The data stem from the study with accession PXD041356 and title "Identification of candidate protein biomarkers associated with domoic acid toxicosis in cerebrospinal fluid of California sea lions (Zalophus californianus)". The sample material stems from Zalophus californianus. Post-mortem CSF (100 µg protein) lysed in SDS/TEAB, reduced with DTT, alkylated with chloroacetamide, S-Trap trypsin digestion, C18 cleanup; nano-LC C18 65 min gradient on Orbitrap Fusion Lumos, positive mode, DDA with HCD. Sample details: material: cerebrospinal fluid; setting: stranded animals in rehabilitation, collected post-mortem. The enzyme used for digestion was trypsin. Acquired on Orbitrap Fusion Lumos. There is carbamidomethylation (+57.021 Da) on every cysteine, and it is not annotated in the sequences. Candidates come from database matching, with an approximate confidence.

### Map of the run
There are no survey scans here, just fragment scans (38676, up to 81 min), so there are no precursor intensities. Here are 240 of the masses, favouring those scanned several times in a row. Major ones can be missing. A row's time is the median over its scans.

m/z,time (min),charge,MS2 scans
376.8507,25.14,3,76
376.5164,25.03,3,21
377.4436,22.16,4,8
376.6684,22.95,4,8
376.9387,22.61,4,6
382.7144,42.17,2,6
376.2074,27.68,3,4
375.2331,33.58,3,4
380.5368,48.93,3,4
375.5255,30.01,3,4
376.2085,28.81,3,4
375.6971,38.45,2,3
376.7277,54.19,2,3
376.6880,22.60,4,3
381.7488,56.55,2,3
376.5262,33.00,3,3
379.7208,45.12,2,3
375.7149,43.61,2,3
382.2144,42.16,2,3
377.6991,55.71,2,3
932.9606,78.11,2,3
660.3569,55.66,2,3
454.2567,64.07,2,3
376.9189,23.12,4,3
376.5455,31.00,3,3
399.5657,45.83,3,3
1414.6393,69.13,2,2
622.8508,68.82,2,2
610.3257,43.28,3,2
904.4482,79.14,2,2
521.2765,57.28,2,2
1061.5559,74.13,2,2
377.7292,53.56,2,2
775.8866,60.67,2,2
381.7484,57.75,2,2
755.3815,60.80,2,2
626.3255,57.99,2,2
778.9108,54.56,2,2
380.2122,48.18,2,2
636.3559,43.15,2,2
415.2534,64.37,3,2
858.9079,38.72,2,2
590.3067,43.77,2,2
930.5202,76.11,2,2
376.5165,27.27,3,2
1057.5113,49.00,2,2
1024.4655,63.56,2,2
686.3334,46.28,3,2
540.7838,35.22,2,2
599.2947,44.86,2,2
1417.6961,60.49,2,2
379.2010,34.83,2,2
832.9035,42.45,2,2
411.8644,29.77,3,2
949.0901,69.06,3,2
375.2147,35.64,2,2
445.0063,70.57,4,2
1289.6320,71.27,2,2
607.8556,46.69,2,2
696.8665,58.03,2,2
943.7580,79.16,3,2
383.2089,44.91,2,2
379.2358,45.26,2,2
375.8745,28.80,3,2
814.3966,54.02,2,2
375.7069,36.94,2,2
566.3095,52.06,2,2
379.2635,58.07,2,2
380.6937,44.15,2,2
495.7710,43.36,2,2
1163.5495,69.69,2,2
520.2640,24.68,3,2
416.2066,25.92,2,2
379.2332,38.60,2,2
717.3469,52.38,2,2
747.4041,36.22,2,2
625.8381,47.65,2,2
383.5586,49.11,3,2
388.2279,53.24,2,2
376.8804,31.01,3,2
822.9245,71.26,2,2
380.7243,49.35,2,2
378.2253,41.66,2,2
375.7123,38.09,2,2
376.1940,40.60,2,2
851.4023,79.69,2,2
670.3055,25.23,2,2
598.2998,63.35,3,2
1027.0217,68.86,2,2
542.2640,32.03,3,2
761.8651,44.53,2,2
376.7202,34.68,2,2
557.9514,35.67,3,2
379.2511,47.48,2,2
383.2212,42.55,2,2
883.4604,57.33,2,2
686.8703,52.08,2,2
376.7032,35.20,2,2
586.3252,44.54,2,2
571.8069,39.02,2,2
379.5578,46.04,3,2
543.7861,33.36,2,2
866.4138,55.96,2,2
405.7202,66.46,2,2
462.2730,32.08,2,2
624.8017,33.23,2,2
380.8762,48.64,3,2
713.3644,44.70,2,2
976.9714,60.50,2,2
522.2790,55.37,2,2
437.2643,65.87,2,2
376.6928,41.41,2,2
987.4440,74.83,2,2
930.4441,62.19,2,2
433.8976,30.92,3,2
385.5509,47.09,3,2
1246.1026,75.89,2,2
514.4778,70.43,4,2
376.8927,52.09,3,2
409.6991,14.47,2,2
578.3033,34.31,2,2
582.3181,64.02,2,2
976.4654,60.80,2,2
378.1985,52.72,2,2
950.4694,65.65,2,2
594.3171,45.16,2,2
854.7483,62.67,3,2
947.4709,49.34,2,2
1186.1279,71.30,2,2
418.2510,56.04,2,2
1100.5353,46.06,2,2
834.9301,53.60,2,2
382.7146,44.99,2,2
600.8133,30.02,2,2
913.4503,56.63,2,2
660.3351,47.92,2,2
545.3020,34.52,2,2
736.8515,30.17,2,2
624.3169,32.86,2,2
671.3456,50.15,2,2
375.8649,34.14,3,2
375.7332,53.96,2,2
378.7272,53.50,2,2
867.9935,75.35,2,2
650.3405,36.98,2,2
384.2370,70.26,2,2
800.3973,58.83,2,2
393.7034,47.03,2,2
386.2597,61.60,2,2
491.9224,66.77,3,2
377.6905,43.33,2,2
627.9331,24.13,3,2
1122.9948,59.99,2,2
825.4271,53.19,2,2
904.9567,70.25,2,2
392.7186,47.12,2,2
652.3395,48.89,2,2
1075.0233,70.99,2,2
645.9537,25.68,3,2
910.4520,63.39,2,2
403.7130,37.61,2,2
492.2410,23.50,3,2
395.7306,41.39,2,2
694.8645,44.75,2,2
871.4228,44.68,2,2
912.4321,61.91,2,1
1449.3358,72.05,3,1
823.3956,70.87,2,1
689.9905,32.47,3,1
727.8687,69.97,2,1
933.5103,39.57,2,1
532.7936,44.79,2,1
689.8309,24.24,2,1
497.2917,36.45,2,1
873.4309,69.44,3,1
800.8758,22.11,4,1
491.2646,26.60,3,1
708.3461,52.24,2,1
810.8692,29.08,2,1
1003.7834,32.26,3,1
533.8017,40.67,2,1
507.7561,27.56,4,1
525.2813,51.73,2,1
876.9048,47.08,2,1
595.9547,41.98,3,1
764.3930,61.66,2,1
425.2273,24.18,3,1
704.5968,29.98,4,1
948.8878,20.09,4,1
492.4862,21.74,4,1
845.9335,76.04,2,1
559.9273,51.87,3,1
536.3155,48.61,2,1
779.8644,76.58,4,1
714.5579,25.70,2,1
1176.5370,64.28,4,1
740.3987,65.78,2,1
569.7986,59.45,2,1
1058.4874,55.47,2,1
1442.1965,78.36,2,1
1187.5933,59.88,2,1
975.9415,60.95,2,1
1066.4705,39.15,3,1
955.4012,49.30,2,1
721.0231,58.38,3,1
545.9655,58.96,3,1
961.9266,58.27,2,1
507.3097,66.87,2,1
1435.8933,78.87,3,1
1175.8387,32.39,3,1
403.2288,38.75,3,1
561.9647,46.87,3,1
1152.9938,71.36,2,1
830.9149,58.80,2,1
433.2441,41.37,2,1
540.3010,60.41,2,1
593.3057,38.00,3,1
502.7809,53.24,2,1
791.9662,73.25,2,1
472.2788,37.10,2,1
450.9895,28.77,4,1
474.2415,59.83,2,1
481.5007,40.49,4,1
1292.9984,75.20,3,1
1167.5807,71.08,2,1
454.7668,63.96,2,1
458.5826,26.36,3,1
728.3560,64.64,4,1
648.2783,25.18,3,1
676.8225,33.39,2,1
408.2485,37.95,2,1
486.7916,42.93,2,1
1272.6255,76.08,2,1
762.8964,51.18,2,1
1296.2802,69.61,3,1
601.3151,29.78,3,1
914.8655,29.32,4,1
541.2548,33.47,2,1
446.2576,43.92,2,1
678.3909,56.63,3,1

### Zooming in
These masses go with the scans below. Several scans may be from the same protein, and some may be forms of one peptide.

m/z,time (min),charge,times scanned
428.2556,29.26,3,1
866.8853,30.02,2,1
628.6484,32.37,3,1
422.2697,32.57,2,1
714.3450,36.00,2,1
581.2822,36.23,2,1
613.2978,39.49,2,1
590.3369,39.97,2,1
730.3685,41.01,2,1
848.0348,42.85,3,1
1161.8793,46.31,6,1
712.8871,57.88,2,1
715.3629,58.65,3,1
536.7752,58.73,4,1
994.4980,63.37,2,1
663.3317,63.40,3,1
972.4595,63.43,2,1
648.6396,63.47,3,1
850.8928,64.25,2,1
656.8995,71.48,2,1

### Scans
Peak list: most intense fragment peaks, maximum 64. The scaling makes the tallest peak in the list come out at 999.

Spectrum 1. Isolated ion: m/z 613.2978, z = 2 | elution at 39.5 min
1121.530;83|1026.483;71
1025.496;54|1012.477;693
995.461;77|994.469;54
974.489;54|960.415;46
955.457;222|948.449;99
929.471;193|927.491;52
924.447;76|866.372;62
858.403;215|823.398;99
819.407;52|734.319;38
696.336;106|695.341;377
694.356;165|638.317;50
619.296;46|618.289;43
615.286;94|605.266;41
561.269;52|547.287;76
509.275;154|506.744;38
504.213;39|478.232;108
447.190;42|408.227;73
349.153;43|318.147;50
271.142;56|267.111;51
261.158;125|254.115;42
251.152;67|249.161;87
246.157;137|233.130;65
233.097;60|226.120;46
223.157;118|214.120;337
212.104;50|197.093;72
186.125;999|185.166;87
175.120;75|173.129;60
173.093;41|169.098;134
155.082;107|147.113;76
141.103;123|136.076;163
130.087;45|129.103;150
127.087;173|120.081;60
Leading candidate: NVGPYGETFNK
Certainty: firm
Source protein: Apolipoprotein A-IV (APOA4, A0A6J2C0Z8)
Identified fragments:
Imm-F: 120.081
internal GP-CO: 127.087
y1-H2O: 129.103
y1-NH3: 130.087
Imm-Y: 136.076
y1: 147.113
internal GP: 155.082
a2: 186.125
b2-NH3: 197.093
b2: 214.120
b3-NH3: 254.115
y2: 261.158
b3: 271.142
internal GPY: 318.147
y3: 408.227
internal PYGE: 447.190
y8²⁺: 478.232
y9²⁺: 506.744
y4: 509.275
y5: 638.317
y6: 695.341
y7: 858.403
y8: 955.457
y9-H2O: 994.469
y9-NH3: 995.461
y9: 1012.477

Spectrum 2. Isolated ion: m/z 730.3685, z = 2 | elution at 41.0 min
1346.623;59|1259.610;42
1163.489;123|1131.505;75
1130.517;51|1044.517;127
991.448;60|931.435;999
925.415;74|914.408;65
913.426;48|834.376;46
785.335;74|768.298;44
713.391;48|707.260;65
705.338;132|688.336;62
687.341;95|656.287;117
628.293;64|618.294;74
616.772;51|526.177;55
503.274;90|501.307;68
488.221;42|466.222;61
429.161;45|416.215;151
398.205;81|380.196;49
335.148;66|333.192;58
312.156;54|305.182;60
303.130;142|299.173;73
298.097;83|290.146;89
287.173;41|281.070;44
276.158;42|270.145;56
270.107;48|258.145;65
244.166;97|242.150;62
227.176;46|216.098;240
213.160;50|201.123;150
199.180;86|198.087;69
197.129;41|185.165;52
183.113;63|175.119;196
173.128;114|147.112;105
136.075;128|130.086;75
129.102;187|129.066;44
Leading candidate: ISSQLPESDNLEK
Certainty: firm
Source protein: Protein unc-13 homolog C (UNC13C, A0A6J2B7B9)
Identified fragments:
y1-H2O: 129.102
y1-NH3: 130.086
y1: 147.112
a2: 173.128
b2-H2O: 183.113
internal SQ-H2O: 198.087
b2: 201.123
internal SQ: 216.098
internal QL: 242.150
y2-H2O: 258.145
b3-H2O: 270.145
y2: 276.158
internal SSQ: 303.130
b4-H2O: 398.205
b4: 416.215
internal PESD: 429.161
y8²⁺: 466.222
y4: 503.274
internal PESDNL: 656.287
y6-H2O: 687.341
y6: 705.338
y7: 834.376
y8-H2O: 913.426
y8-NH3: 914.408
y8: 931.435
y9: 1044.517
y11: 1259.610
y12: 1346.623

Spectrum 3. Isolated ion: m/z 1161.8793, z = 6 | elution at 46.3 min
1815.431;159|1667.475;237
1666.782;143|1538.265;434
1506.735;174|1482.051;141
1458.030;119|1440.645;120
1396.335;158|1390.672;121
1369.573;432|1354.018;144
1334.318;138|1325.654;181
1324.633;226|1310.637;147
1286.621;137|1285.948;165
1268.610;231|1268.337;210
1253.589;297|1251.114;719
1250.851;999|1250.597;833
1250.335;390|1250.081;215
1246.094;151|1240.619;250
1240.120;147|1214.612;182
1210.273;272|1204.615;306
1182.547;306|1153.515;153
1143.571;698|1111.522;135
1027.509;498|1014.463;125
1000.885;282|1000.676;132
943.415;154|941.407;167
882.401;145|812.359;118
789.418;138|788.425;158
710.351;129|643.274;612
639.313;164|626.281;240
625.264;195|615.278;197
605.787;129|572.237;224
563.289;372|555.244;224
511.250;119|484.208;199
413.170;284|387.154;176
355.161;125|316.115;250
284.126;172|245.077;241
Leading candidate: not identified

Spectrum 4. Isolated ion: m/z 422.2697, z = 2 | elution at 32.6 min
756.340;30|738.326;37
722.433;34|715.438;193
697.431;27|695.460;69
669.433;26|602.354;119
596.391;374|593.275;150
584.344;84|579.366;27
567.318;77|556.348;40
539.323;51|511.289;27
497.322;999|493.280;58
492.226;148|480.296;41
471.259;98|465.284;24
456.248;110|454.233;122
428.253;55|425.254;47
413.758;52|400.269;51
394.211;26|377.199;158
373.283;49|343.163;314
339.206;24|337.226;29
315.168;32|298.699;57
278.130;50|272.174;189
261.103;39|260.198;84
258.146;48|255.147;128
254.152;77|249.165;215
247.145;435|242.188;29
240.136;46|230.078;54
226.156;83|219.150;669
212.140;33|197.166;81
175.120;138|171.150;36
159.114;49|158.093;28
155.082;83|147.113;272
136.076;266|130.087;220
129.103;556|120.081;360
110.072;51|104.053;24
Leading candidate: KLNDLIK
Certainty: fair
Identified fragments:
y1-H2O: 129.103
y1-NH3: 130.087
y1: 147.113
b2: 242.188
y2: 260.198
b3-NH3: 339.206
y3: 373.283
precursor-NH3²⁺: 413.758
b4-NH3: 454.233
b4: 471.259
a5: 556.348
b5-NH3: 567.318
b5: 584.344
y5: 602.354
a6: 669.433
b6: 697.431
y6: 715.438

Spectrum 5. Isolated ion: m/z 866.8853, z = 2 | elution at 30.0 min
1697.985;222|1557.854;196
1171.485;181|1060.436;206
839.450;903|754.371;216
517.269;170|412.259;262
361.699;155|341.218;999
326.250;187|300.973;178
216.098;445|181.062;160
Leading candidate: SQSELQSDDSEDAPPK
Certainty: good
Source protein: Protein unc-13 homolog C (UNC13C, A0A6J2B7B9)
Identified fragments:
b2: 216.098
y3: 341.218
y4: 412.259
y10: 1060.436
y11-NH3: 1171.485

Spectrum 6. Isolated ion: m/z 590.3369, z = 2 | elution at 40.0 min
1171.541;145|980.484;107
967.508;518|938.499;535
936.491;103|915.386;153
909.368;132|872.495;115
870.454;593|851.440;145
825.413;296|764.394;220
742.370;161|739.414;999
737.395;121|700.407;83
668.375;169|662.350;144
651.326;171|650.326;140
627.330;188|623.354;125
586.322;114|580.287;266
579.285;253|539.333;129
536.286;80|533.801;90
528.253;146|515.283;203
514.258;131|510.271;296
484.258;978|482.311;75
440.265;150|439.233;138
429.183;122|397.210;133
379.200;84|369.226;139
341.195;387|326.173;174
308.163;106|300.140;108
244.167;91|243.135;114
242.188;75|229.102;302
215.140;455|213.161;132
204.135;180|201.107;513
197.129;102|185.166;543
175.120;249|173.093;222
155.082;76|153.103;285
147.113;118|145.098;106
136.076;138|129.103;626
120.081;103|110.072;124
Leading candidate: LVPMAEVVHGK
Certainty: good
Source protein: Apolipoprotein A-IV (APOA4, A0A6J2C0Z8)
Identified fragments:
Imm-H: 110.072
y1-H2O: 129.103
y1: 147.113
a2: 185.166
y2: 204.135
b2: 213.161
internal PMA: 300.140
y3: 341.195
internal PMAE: 429.183
y4: 440.265
y9²⁺: 484.258
internal PMAEV: 528.253
y5: 539.333
y6: 668.375
y7: 739.414
y8: 870.454
y9: 967.508

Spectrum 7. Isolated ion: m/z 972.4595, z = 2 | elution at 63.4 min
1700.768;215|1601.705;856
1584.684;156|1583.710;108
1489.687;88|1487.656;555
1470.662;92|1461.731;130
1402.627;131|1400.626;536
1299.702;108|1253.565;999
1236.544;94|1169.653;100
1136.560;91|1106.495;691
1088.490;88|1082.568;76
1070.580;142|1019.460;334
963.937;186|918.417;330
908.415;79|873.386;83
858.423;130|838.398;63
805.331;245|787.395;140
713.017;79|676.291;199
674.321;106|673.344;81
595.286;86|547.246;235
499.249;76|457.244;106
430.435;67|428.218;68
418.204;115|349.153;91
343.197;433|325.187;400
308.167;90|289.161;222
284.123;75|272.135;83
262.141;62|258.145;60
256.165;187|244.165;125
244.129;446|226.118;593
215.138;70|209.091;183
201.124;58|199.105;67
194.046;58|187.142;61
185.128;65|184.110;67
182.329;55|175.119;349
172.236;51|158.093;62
Leading candidate: DKVNSFFSTLEEEENR
Certainty: firm
Source protein: Apolipoprotein A-IV (APOA4, A0A6J2C0Z8)
Identified fragments:
y1-NH3: 158.093
y1: 175.119
internal TL-CO: 187.142
internal TL: 215.138
b2-H2O: 226.118
b2: 244.129
y2-NH3: 272.135
y2: 289.161
b3-H2O: 325.187
b3: 343.197
y3: 418.204
b4: 457.244
y4: 547.246
b6-NH3: 674.321
y5: 676.291
y6: 805.331
b8-NH3: 908.415
y7: 918.417
precursor-NH3²⁺: 963.937
y8: 1019.460
y9-H2O: 1088.490
y9: 1106.495
y10-NH3: 1236.544
y10: 1253.565
y11: 1400.626
y12: 1487.656
y13-H2O: 1583.710
y13-NH3: 1584.684
y13: 1601.705
y14: 1700.768

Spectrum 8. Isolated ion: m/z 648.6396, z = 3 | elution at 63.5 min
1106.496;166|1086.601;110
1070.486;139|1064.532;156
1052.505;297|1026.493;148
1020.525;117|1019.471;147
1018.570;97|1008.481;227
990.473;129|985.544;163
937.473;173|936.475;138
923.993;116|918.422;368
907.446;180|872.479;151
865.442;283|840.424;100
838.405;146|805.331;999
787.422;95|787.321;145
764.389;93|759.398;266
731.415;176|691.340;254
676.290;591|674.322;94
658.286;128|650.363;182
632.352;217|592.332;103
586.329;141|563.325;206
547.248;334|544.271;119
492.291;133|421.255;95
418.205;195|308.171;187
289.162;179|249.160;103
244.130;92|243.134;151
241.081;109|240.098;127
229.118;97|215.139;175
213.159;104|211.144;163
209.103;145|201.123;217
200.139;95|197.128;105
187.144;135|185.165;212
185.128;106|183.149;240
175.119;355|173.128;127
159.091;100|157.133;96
Same neutral mass as scan 7, at another charge and at about the same time. Recurring here: that scan's y2, y3, y4, y5, y6, y7, y8 and y9.
Leading candidate: DKVNSFFSTLEEEENR
Certainty: firm
Source protein: Apolipoprotein A-IV (APOA4, A0A6J2C0Z8)
Identified fragments:
y1: 175.119
internal TL-CO: 187.144
internal TL-H2O: 197.128
internal TL: 215.139
internal LE: 243.134
b2: 244.130
y2: 289.162
y3: 418.205
b5: 544.271
y4: 547.248
y5: 676.290
b6: 691.340
y6-H2O: 787.321
y6: 805.331
b7: 838.405
y7: 918.422
b9-H2O: 1008.481
y8: 1019.471
b9: 1026.493
y9: 1106.496

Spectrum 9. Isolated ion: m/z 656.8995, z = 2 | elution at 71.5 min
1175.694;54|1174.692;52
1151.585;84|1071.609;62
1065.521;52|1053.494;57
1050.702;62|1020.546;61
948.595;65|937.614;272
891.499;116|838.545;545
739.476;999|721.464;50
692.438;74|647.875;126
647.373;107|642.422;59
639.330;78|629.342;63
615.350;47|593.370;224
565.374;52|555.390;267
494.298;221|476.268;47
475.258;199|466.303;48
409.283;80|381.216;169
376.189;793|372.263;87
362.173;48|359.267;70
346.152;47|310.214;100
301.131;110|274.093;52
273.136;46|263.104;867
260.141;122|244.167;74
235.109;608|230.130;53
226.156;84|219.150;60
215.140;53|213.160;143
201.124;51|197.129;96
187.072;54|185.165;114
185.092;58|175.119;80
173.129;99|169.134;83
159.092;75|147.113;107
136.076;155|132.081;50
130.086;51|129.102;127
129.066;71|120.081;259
Leading candidate: DFLVVPSPVLVK
Certainty: firm
Source protein: Phosphatidylinositol 4-kinase alpha (PI4KA, A0A6P9F1T2)
Identified fragments:
Imm-F: 120.081
y1-H2O: 129.102
y1-NH3: 130.086
y1: 147.113
internal VP-CO: 169.134
internal PS: 185.092
internal LV-CO: 185.165
internal VP: 197.129
internal LV: 213.160
a2: 235.109
b2: 263.104
internal PVL: 310.214
y3: 359.267
b3: 376.189
internal VPSP: 381.216
internal LVVP: 409.283
b4: 475.258
internal PSPVL: 494.298
y5: 555.390
internal PSPVLV: 593.370
y6: 642.422
y7-H2O: 721.464
y7: 739.476
y8: 838.545
y9: 937.614
y10: 1050.702

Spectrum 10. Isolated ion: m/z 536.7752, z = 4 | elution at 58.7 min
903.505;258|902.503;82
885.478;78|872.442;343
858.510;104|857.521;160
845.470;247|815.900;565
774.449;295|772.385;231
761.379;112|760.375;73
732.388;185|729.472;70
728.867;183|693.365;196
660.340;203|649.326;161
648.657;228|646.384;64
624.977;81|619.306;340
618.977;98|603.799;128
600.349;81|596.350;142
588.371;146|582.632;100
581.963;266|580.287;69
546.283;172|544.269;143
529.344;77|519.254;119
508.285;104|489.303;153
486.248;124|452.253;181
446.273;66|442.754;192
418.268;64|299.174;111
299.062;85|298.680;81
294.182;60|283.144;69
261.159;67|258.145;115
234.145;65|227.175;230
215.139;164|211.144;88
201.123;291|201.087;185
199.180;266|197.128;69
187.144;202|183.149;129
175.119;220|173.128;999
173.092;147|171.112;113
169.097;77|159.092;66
Leading candidate: SLAELSSHLDQQVEEFRR
Certainty: firm
Source protein: Apolipoprotein A-IV (APOA4, A0A6J2C0Z8)
Identified fragments:
internal AE-CO: 173.092
a2: 173.128
y1: 175.119
internal AE: 201.087
b2: 201.123
y11³⁺: 486.248
y13³⁺: 544.269
y8²⁺: 546.283
y14³⁺: 581.963
y9²⁺: 603.799
y15³⁺: 624.977
y16³⁺: 648.657
y10²⁺: 660.340
y11²⁺: 728.867
b14-H2O²⁺: 760.375
y12²⁺: 772.385
y13²⁺: 815.900
y14²⁺: 872.442

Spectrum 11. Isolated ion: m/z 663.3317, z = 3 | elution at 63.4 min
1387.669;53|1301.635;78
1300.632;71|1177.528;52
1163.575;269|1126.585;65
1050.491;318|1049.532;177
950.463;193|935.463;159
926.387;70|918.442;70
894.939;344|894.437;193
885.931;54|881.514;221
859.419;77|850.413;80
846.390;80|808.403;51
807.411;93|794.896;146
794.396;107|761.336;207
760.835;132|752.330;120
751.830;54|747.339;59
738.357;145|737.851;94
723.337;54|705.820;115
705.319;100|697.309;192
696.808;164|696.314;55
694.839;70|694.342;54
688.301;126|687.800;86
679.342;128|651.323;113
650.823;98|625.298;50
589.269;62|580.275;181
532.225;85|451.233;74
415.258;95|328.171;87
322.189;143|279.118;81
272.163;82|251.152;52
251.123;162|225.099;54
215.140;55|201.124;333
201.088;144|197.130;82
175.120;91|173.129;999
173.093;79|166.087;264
Compared with scan 10, the neutral mass is about 156.10 Da lighter. The peaks in common include that scan's b2 and y1. Shifted by that mass, divided by the ion's charge: scan 10's y11²⁺ to 650.823 (y10²⁺ here), y12²⁺ to 694.342 (y11²⁺ here), y13²⁺ to 737.851 (y12²⁺ here), y14²⁺ to 794.396 (y13²⁺ here).
Leading candidate: SLAELSSHLDQQVEEFR
Certainty: firm
Source protein: Apolipoprotein A-IV (APOA4, A0A6J2C0Z8)
Identified fragments:
internal AE-CO: 173.093
a2: 173.129
y1: 175.120
internal AE: 201.088
b2: 201.124
internal SH: 225.099
internal HL: 251.152
b3: 272.163
y2: 322.189
y3: 451.233
y4: 580.275
y10²⁺: 650.823
y10²⁺+i: 651.323
y5: 679.342
y11²⁺: 694.342
y11²⁺+i: 694.839
y12²⁺: 737.851
y12²⁺+i: 738.357
y13²⁺: 794.396
y13²⁺+i: 794.896
y6: 807.411
y15-NH3²⁺: 885.931
y15²⁺: 894.437
y15²⁺+i: 894.939
y7-NH3: 918.442
y7: 935.463
y8: 1050.491
y9: 1163.575
y10: 1300.632
y10+i: 1301.635
y11: 1387.669

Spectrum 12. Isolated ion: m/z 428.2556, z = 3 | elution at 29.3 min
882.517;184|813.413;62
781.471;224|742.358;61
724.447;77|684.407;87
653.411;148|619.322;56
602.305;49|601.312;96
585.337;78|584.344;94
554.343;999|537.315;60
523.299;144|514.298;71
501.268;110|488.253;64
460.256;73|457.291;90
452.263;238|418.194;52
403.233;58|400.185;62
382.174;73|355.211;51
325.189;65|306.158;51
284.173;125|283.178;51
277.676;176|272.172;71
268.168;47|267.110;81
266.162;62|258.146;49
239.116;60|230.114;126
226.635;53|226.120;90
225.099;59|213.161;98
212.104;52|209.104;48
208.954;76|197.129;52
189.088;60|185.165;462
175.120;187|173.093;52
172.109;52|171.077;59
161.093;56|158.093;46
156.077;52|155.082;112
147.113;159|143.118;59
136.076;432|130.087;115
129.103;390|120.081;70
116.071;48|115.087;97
Leading candidate: LVSTTGAVPGKPR
Certainty: firm
Source protein: Receptor-type tyrosine-protein phosphatase delta (PTPRD, A0A6J2EWE2)
Identified fragments:
y1-NH3: 158.093
y1: 175.120
a2: 185.165
internal TGA-H2O: 212.104
b2: 213.161
internal TGA: 230.114
internal AVP: 268.168
y2: 272.172
y5²⁺: 277.676
internal PGK: 283.178
internal GAVP: 325.189
y4: 457.291
y5-NH3: 537.315
y5: 554.343
y12²⁺: 585.337
y6: 653.411
y7: 724.447
y8: 781.471
y9: 882.517

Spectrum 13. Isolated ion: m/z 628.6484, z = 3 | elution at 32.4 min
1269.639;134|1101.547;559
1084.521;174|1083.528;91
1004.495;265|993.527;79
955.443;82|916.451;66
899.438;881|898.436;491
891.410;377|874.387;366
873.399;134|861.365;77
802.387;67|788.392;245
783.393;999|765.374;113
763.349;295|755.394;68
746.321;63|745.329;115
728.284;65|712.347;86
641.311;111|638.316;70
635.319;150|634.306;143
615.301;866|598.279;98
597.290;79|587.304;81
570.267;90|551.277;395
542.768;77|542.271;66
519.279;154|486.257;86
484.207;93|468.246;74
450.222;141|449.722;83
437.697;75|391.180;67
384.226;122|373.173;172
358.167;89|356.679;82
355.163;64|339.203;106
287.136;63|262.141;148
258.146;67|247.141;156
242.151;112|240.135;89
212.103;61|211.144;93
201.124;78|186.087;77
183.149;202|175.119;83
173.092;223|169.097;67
Leading candidate: KEDLEPAPLQEDKEDK
Certainty: firm
Source protein: Gamma-synuclein (SNCG, A0A6J2DEW7)
Identified fragments:
internal PA: 169.097
internal PL-CO: 183.149
internal PL: 211.144
b2-H2O: 240.135
internal LQ: 242.151
b2: 258.146
y2: 262.141
internal PLQ: 339.203
b3-H2O: 355.163
b6²⁺: 356.679
b3: 373.173
y3: 391.180
y7-NH3²⁺: 437.697
b4-H2O: 468.246
b4: 486.257
y4: 519.279
y9-H2O²⁺: 542.271
y9-NH3²⁺: 542.768
y9²⁺: 551.277
a5: 587.304
b5-H2O: 597.290
b5-NH3: 598.279
b5: 615.301
y5: 634.306
y11²⁺: 635.319
b6: 712.347
y6-NH3: 746.321
a7: 755.394
y6: 763.349
b7-H2O: 765.374
b7: 783.393
y7-H2O: 873.399
y7-NH3: 874.387
y7: 891.410
b9: 993.527
y8: 1004.495
y9-H2O: 1083.528
y9-NH3: 1084.521
y9: 1101.547
y11: 1269.639

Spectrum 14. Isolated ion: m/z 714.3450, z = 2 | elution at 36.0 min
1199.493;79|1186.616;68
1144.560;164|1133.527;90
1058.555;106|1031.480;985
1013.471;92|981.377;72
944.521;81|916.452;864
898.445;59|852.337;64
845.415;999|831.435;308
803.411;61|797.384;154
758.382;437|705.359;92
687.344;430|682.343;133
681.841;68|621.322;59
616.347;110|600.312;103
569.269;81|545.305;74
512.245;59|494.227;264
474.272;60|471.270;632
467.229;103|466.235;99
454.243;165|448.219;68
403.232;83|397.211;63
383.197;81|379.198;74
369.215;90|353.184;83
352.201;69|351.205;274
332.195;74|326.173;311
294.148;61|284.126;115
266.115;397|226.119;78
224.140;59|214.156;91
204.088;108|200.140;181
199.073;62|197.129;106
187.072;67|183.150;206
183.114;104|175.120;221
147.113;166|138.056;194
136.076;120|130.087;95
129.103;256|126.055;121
Leading candidate: EGPLDASASEPQAR
Certainty: firm
Source protein: calcium/calmodulin-dependent protein kinase (CAMKK2, A0A6J2BGV3)
Identified fragments:
y1: 175.120
b2: 187.072
internal PQ: 226.119
b3-H2O: 266.115
b3: 284.126
internal PLD: 326.173
a4: 369.215
b4-H2O: 379.198
internal GPLD: 383.197
b4: 397.211
y4-NH3: 454.243
y4: 471.270
b5-H2O: 494.227
y5: 600.312
y6: 687.344
y7: 758.382
y8: 845.415
y9-H2O: 898.445
y9: 916.452
y10-H2O: 1013.471
y10: 1031.480
y11: 1144.560

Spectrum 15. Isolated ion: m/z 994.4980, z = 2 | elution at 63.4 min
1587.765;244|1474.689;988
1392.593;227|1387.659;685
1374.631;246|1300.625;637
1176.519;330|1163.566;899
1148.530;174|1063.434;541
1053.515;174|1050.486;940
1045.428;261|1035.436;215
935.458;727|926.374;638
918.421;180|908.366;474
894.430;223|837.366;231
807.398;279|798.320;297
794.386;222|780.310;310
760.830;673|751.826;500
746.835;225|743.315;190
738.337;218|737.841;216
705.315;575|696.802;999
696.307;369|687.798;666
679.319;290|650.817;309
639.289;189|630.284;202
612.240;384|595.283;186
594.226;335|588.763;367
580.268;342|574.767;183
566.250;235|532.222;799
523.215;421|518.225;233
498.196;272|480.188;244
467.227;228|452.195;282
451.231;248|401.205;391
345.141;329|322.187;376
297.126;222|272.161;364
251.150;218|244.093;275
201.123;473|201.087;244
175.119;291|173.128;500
Same neutral mass as scan 11, at another charge and at about the same time. The peaks in common include that scan's y8, y9, y10, y10²⁺, y11, y12²⁺, y13²⁺ and y15²⁺.
Leading candidate: SLAELSSHLDQQVEEFR
Certainty: firm
Source protein: Apolipoprotein A-IV (APOA4, A0A6J2C0Z8)
Identified fragments:
a2: 173.128
y1: 175.119
internal AE: 201.087
b2: 201.123
internal DQ: 244.093
internal HL: 251.150
b3: 272.161
y2: 322.187
b4: 401.205
y3: 451.231
y4: 580.268
y10²⁺: 650.817
y12²⁺: 737.841
y12²⁺+i: 738.337
y13²⁺: 794.386
y6: 807.398
y15²⁺: 894.430
y7-NH3: 918.421
y7: 935.458
y8: 1050.486
b10: 1053.515
y9: 1163.566
y10: 1300.625
y11: 1387.659
y12: 1474.689
y13: 1587.765

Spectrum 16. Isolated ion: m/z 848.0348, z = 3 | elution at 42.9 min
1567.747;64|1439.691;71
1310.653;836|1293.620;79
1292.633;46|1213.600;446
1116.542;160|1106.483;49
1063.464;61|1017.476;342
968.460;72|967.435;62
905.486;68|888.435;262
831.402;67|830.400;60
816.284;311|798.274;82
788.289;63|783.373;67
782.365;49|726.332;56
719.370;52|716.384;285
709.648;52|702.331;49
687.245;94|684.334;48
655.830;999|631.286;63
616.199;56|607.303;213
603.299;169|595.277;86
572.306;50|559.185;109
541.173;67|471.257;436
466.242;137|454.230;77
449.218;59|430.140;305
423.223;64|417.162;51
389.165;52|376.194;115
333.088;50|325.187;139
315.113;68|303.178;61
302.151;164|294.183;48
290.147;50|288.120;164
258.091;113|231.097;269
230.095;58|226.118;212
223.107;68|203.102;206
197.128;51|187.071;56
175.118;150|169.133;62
Leading candidate: TEGEPCGDEGAEPPVEGDIHYQR
Certainty: firm
Source protein: Vesicular inhibitory amino acid transporter (SLC32A1, A0A6J2F787)
Identified fragments:
internal PV-CO: 169.133
y1: 175.118
internal EG: 187.071
internal PV: 197.128
a2: 203.102
internal PC-CO: 230.095
b2: 231.097
internal PC: 258.091
b3: 288.120
internal PPV: 294.183
y4²⁺: 302.151
y2: 303.178
internal PCG: 315.113
internal CGD: 333.088
a4: 389.165
b4: 417.162
internal EPPV: 423.223
internal PCGD: 430.140
y3-NH3: 449.218
y3: 466.242
internal PCGDE: 559.185
internal PPVEGD: 595.277
y4: 603.299
y10²⁺: 607.303
internal PCGDEG: 616.199
y11²⁺: 655.830
y5: 716.384
y6: 831.402
y7: 888.435
y8: 1017.476
y19²⁺: 1063.464
y9: 1116.542
y10: 1213.600
y11-H2O: 1292.633
y11-NH3: 1293.620
y11: 1310.653
y12: 1439.691
y14: 1567.747

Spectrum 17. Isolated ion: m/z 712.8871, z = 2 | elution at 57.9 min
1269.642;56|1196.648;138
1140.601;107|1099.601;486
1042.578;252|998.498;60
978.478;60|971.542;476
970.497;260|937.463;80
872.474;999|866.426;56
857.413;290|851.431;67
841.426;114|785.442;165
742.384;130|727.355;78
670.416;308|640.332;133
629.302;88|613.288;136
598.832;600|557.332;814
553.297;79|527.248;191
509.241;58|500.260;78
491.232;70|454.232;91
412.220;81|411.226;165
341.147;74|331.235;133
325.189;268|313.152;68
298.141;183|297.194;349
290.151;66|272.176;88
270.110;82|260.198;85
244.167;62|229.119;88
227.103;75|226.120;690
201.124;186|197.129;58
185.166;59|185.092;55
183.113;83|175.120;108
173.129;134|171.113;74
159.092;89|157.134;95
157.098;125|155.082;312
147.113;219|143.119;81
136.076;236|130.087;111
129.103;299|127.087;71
Leading candidate: LDPGAVSDIPEAIK
Certainty: firm
Source protein: Phosphatidylinositol 4-kinase alpha (PI4KA, A0A6P9F1T2)
Identified fragments:
internal PG-CO: 127.087
y1-H2O: 129.103
y1-NH3: 130.087
internal AV-CO: 143.119
y1: 147.113
internal PG: 155.082
internal AV: 171.113
a2: 201.124
internal PGA: 226.120
internal PE: 227.103
b2: 229.119
y2: 260.198
internal DPG: 270.110
internal PEA: 298.141
internal PGAV: 325.189
y3: 331.235
internal DPGA: 341.147
internal IPEA: 411.226
internal PGAVS: 412.220
b5: 454.232
internal PGAVSD: 527.248
b6: 553.297
y5: 557.332
y12²⁺: 598.832
b7: 640.332
y6: 670.416
y7: 785.442
y8: 872.474
y9: 971.542
y10: 1042.578
y11: 1099.601
y12: 1196.648

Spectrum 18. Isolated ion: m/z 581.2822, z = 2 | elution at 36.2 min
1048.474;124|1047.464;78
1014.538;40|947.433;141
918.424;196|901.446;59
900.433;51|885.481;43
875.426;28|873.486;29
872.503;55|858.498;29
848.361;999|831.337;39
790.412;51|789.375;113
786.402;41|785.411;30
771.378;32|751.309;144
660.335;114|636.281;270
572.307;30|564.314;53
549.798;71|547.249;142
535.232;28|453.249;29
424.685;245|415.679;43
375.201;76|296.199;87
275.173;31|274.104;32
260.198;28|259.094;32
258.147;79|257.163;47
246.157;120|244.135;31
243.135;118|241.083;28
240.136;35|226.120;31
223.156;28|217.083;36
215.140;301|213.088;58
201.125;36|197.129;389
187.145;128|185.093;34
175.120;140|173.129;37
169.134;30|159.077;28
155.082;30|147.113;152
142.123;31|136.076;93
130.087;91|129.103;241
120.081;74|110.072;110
Leading candidate: ITVPDTCEAR
Certainty: firm
Source protein: Phosphatidylinositol 4-kinase alpha (PI4KA, A0A6P9F1T2)
Identified fragments:
internal TV-CO: 173.129
y1: 175.120
internal PD-CO: 185.093
a2: 187.145
b2-H2O: 197.129
internal TV: 201.125
internal PD: 213.088
b2: 215.140
internal DT: 217.083
y2: 246.157
b3-H2O: 296.199
y3: 375.201
y7-H2O²⁺: 415.679
y7²⁺: 424.685
y4: 535.232
y5: 636.281
y6: 751.309
y7-NH3: 831.337
y7: 848.361
y8: 947.433
y9: 1048.474

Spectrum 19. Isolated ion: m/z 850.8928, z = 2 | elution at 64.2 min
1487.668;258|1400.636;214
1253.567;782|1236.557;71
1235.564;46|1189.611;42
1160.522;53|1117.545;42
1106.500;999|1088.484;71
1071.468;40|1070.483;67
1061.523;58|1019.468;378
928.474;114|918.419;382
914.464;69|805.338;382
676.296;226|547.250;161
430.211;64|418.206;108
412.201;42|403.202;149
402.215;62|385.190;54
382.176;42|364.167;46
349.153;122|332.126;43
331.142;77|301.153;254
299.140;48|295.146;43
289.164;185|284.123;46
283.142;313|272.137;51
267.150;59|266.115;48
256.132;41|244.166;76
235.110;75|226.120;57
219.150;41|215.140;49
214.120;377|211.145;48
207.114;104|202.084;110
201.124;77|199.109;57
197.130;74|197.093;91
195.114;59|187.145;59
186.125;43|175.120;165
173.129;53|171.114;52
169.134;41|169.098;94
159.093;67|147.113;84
Relative to scan 8, this peptide measures about 243.13 Da lighter. Recurring here: that scan's y2, y3, y4, y5, y6, y7, y8 and y9. Moved by the same mass: scan 8's b5 to 301.153 (b3 here).
Leading candidate: VNSFFSTLEEEENR
Certainty: firm
Source protein: Apolipoprotein A-IV (APOA4, A0A6J2C0Z8)
Identified fragments:
y1: 175.120
a2: 186.125
internal TL-CO: 187.145
b2-NH3: 197.093
internal TL-H2O: 197.130
internal NS: 202.084
internal SF-CO: 207.114
b2: 214.120
internal TL: 215.140
internal SF: 235.110
internal FF-CO: 267.150
y2-NH3: 272.137
b3-H2O: 283.142
b3-NH3: 284.123
y2: 289.164
internal FF: 295.146
b3: 301.153
internal NSF-H2O: 331.142
internal NSF: 349.153
internal SFF-H2O: 364.167
internal SFF: 382.176
y3: 418.206
b4-H2O: 430.211
y4: 547.250
y5: 676.296
y6: 805.338
y7: 918.419
y8: 1019.468
y9-H2O: 1088.484
y9: 1106.500
y10-H2O: 1235.564
y10-NH3: 1236.557
y10: 1253.567
y11: 1400.636
y12: 1487.668

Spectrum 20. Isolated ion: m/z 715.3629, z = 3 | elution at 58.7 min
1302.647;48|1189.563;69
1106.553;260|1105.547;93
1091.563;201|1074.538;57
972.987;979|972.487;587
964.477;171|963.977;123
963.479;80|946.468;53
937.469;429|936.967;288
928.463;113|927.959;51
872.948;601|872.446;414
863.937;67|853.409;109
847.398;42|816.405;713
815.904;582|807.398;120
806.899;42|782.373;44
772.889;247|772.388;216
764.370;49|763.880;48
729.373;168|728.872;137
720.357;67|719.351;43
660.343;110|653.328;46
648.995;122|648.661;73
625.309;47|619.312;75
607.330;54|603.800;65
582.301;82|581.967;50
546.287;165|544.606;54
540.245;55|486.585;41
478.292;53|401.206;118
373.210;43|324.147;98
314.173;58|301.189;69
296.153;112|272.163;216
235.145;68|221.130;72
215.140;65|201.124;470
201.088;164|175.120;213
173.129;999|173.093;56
Same neutral mass as scan 10, at another charge and at about the same time. Recurring here: scan 10's y8²⁺, y9²⁺, y10²⁺, y11²⁺, y12²⁺, y13²⁺, y14²⁺ and y16³⁺.
Leading candidate: SLAELSSHLDQQVEEFRR
Certainty: firm
Source protein: Apolipoprotein A-IV (APOA4, A0A6J2C0Z8)
Identified fragments:
internal AE-CO: 173.093
a2: 173.129
y1: 175.120
internal AE: 201.088
b2: 201.124
b3: 272.163
internal LAE: 314.173
a4: 373.210
b4: 401.206
y3: 478.292
y8²⁺: 546.287
y9²⁺: 603.800
y4: 607.330
y16³⁺: 648.661
y16³⁺+i: 648.995
y10²⁺: 660.343
y5-NH3: 719.351
y11-NH3²⁺: 720.357
y11²⁺: 728.872
y11²⁺+i: 729.373
y12-NH3²⁺: 763.880
y12²⁺: 772.388
y12²⁺+i: 772.889
y13-H2O²⁺: 806.899
b8-H2O: 807.398
y13²⁺: 815.904
y13²⁺+i: 816.405
y14-NH3²⁺: 863.937
y14²⁺: 872.446
y14²⁺+i: 872.948
y15-H2O²⁺: 927.959
y15-NH3²⁺: 928.463
y15²⁺: 936.967
y15²⁺+i: 937.469
y16-H2O²⁺: 963.479
y16-NH3²⁺: 963.977
y16-NH3²⁺+i: 964.477
y16²⁺: 972.487
y16²⁺+i: 972.987
y8-NH3: 1074.538
y8: 1091.563
y9-NH3: 1189.563
y10-NH3: 1302.647

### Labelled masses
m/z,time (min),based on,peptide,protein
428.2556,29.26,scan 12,LVSTTGAVPGKPR,PTPRD
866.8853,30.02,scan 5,SQSELQSDDSEDAPPK,UNC13C
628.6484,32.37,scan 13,KEDLEPAPLQEDKEDK,SNCG
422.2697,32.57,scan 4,KLNDLIK (uncertain),-
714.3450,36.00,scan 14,EGPLDASASEPQAR,CAMKK2
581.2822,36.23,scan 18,ITVPDTCEAR,PI4KA
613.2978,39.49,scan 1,NVGPYGETFNK,APOA4
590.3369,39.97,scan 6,LVPMAEVVHGK,APOA4
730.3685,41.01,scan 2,ISSQLPESDNLEK,UNC13C
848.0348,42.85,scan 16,TEGEPCGDEGAEPPVEGDIHYQR,SLC32A1
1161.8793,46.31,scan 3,unlabelled,-
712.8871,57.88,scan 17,LDPGAVSDIPEAIK,PI4KA
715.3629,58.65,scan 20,SLAELSSHLDQQVEEFRR,APOA4
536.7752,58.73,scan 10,SLAELSSHLDQQVEEFRR,APOA4
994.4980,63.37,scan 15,SLAELSSHLDQQVEEFR,APOA4
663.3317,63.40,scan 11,SLAELSSHLDQQVEEFR,APOA4
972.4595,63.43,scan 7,DKVNSFFSTLEEEENR,APOA4
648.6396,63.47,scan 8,DKVNSFFSTLEEEENR,APOA4
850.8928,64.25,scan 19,VNSFFSTLEEEENR,APOA4
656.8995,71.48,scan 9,DFLVVPSPVLVK,PI4KA

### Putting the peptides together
- Scans 1, 6, 7, 8, 10, 11, 15, 19 and 20: 6 peptides of Apolipoprotein A-IV (APOA4, A0A6J2C0Z8). These scans cover residues 267-277, 288-316 and 349-364 of its 382 residues.
- Scans 2 and 5: 2 peptides of Protein unc-13 homolog C (UNC13C, A0A6J2B7B9). These scans cover residues 510-522 and 765-780 of its 2227 residues.
- Scans 9, 17 and 18: 3 peptides of Phosphatidylinositol 4-kinase alpha (PI4KA, A0A6P9F1T2). These scans cover residues 513-524, 1045-1054 and 1582-1595 of its 2106 residues.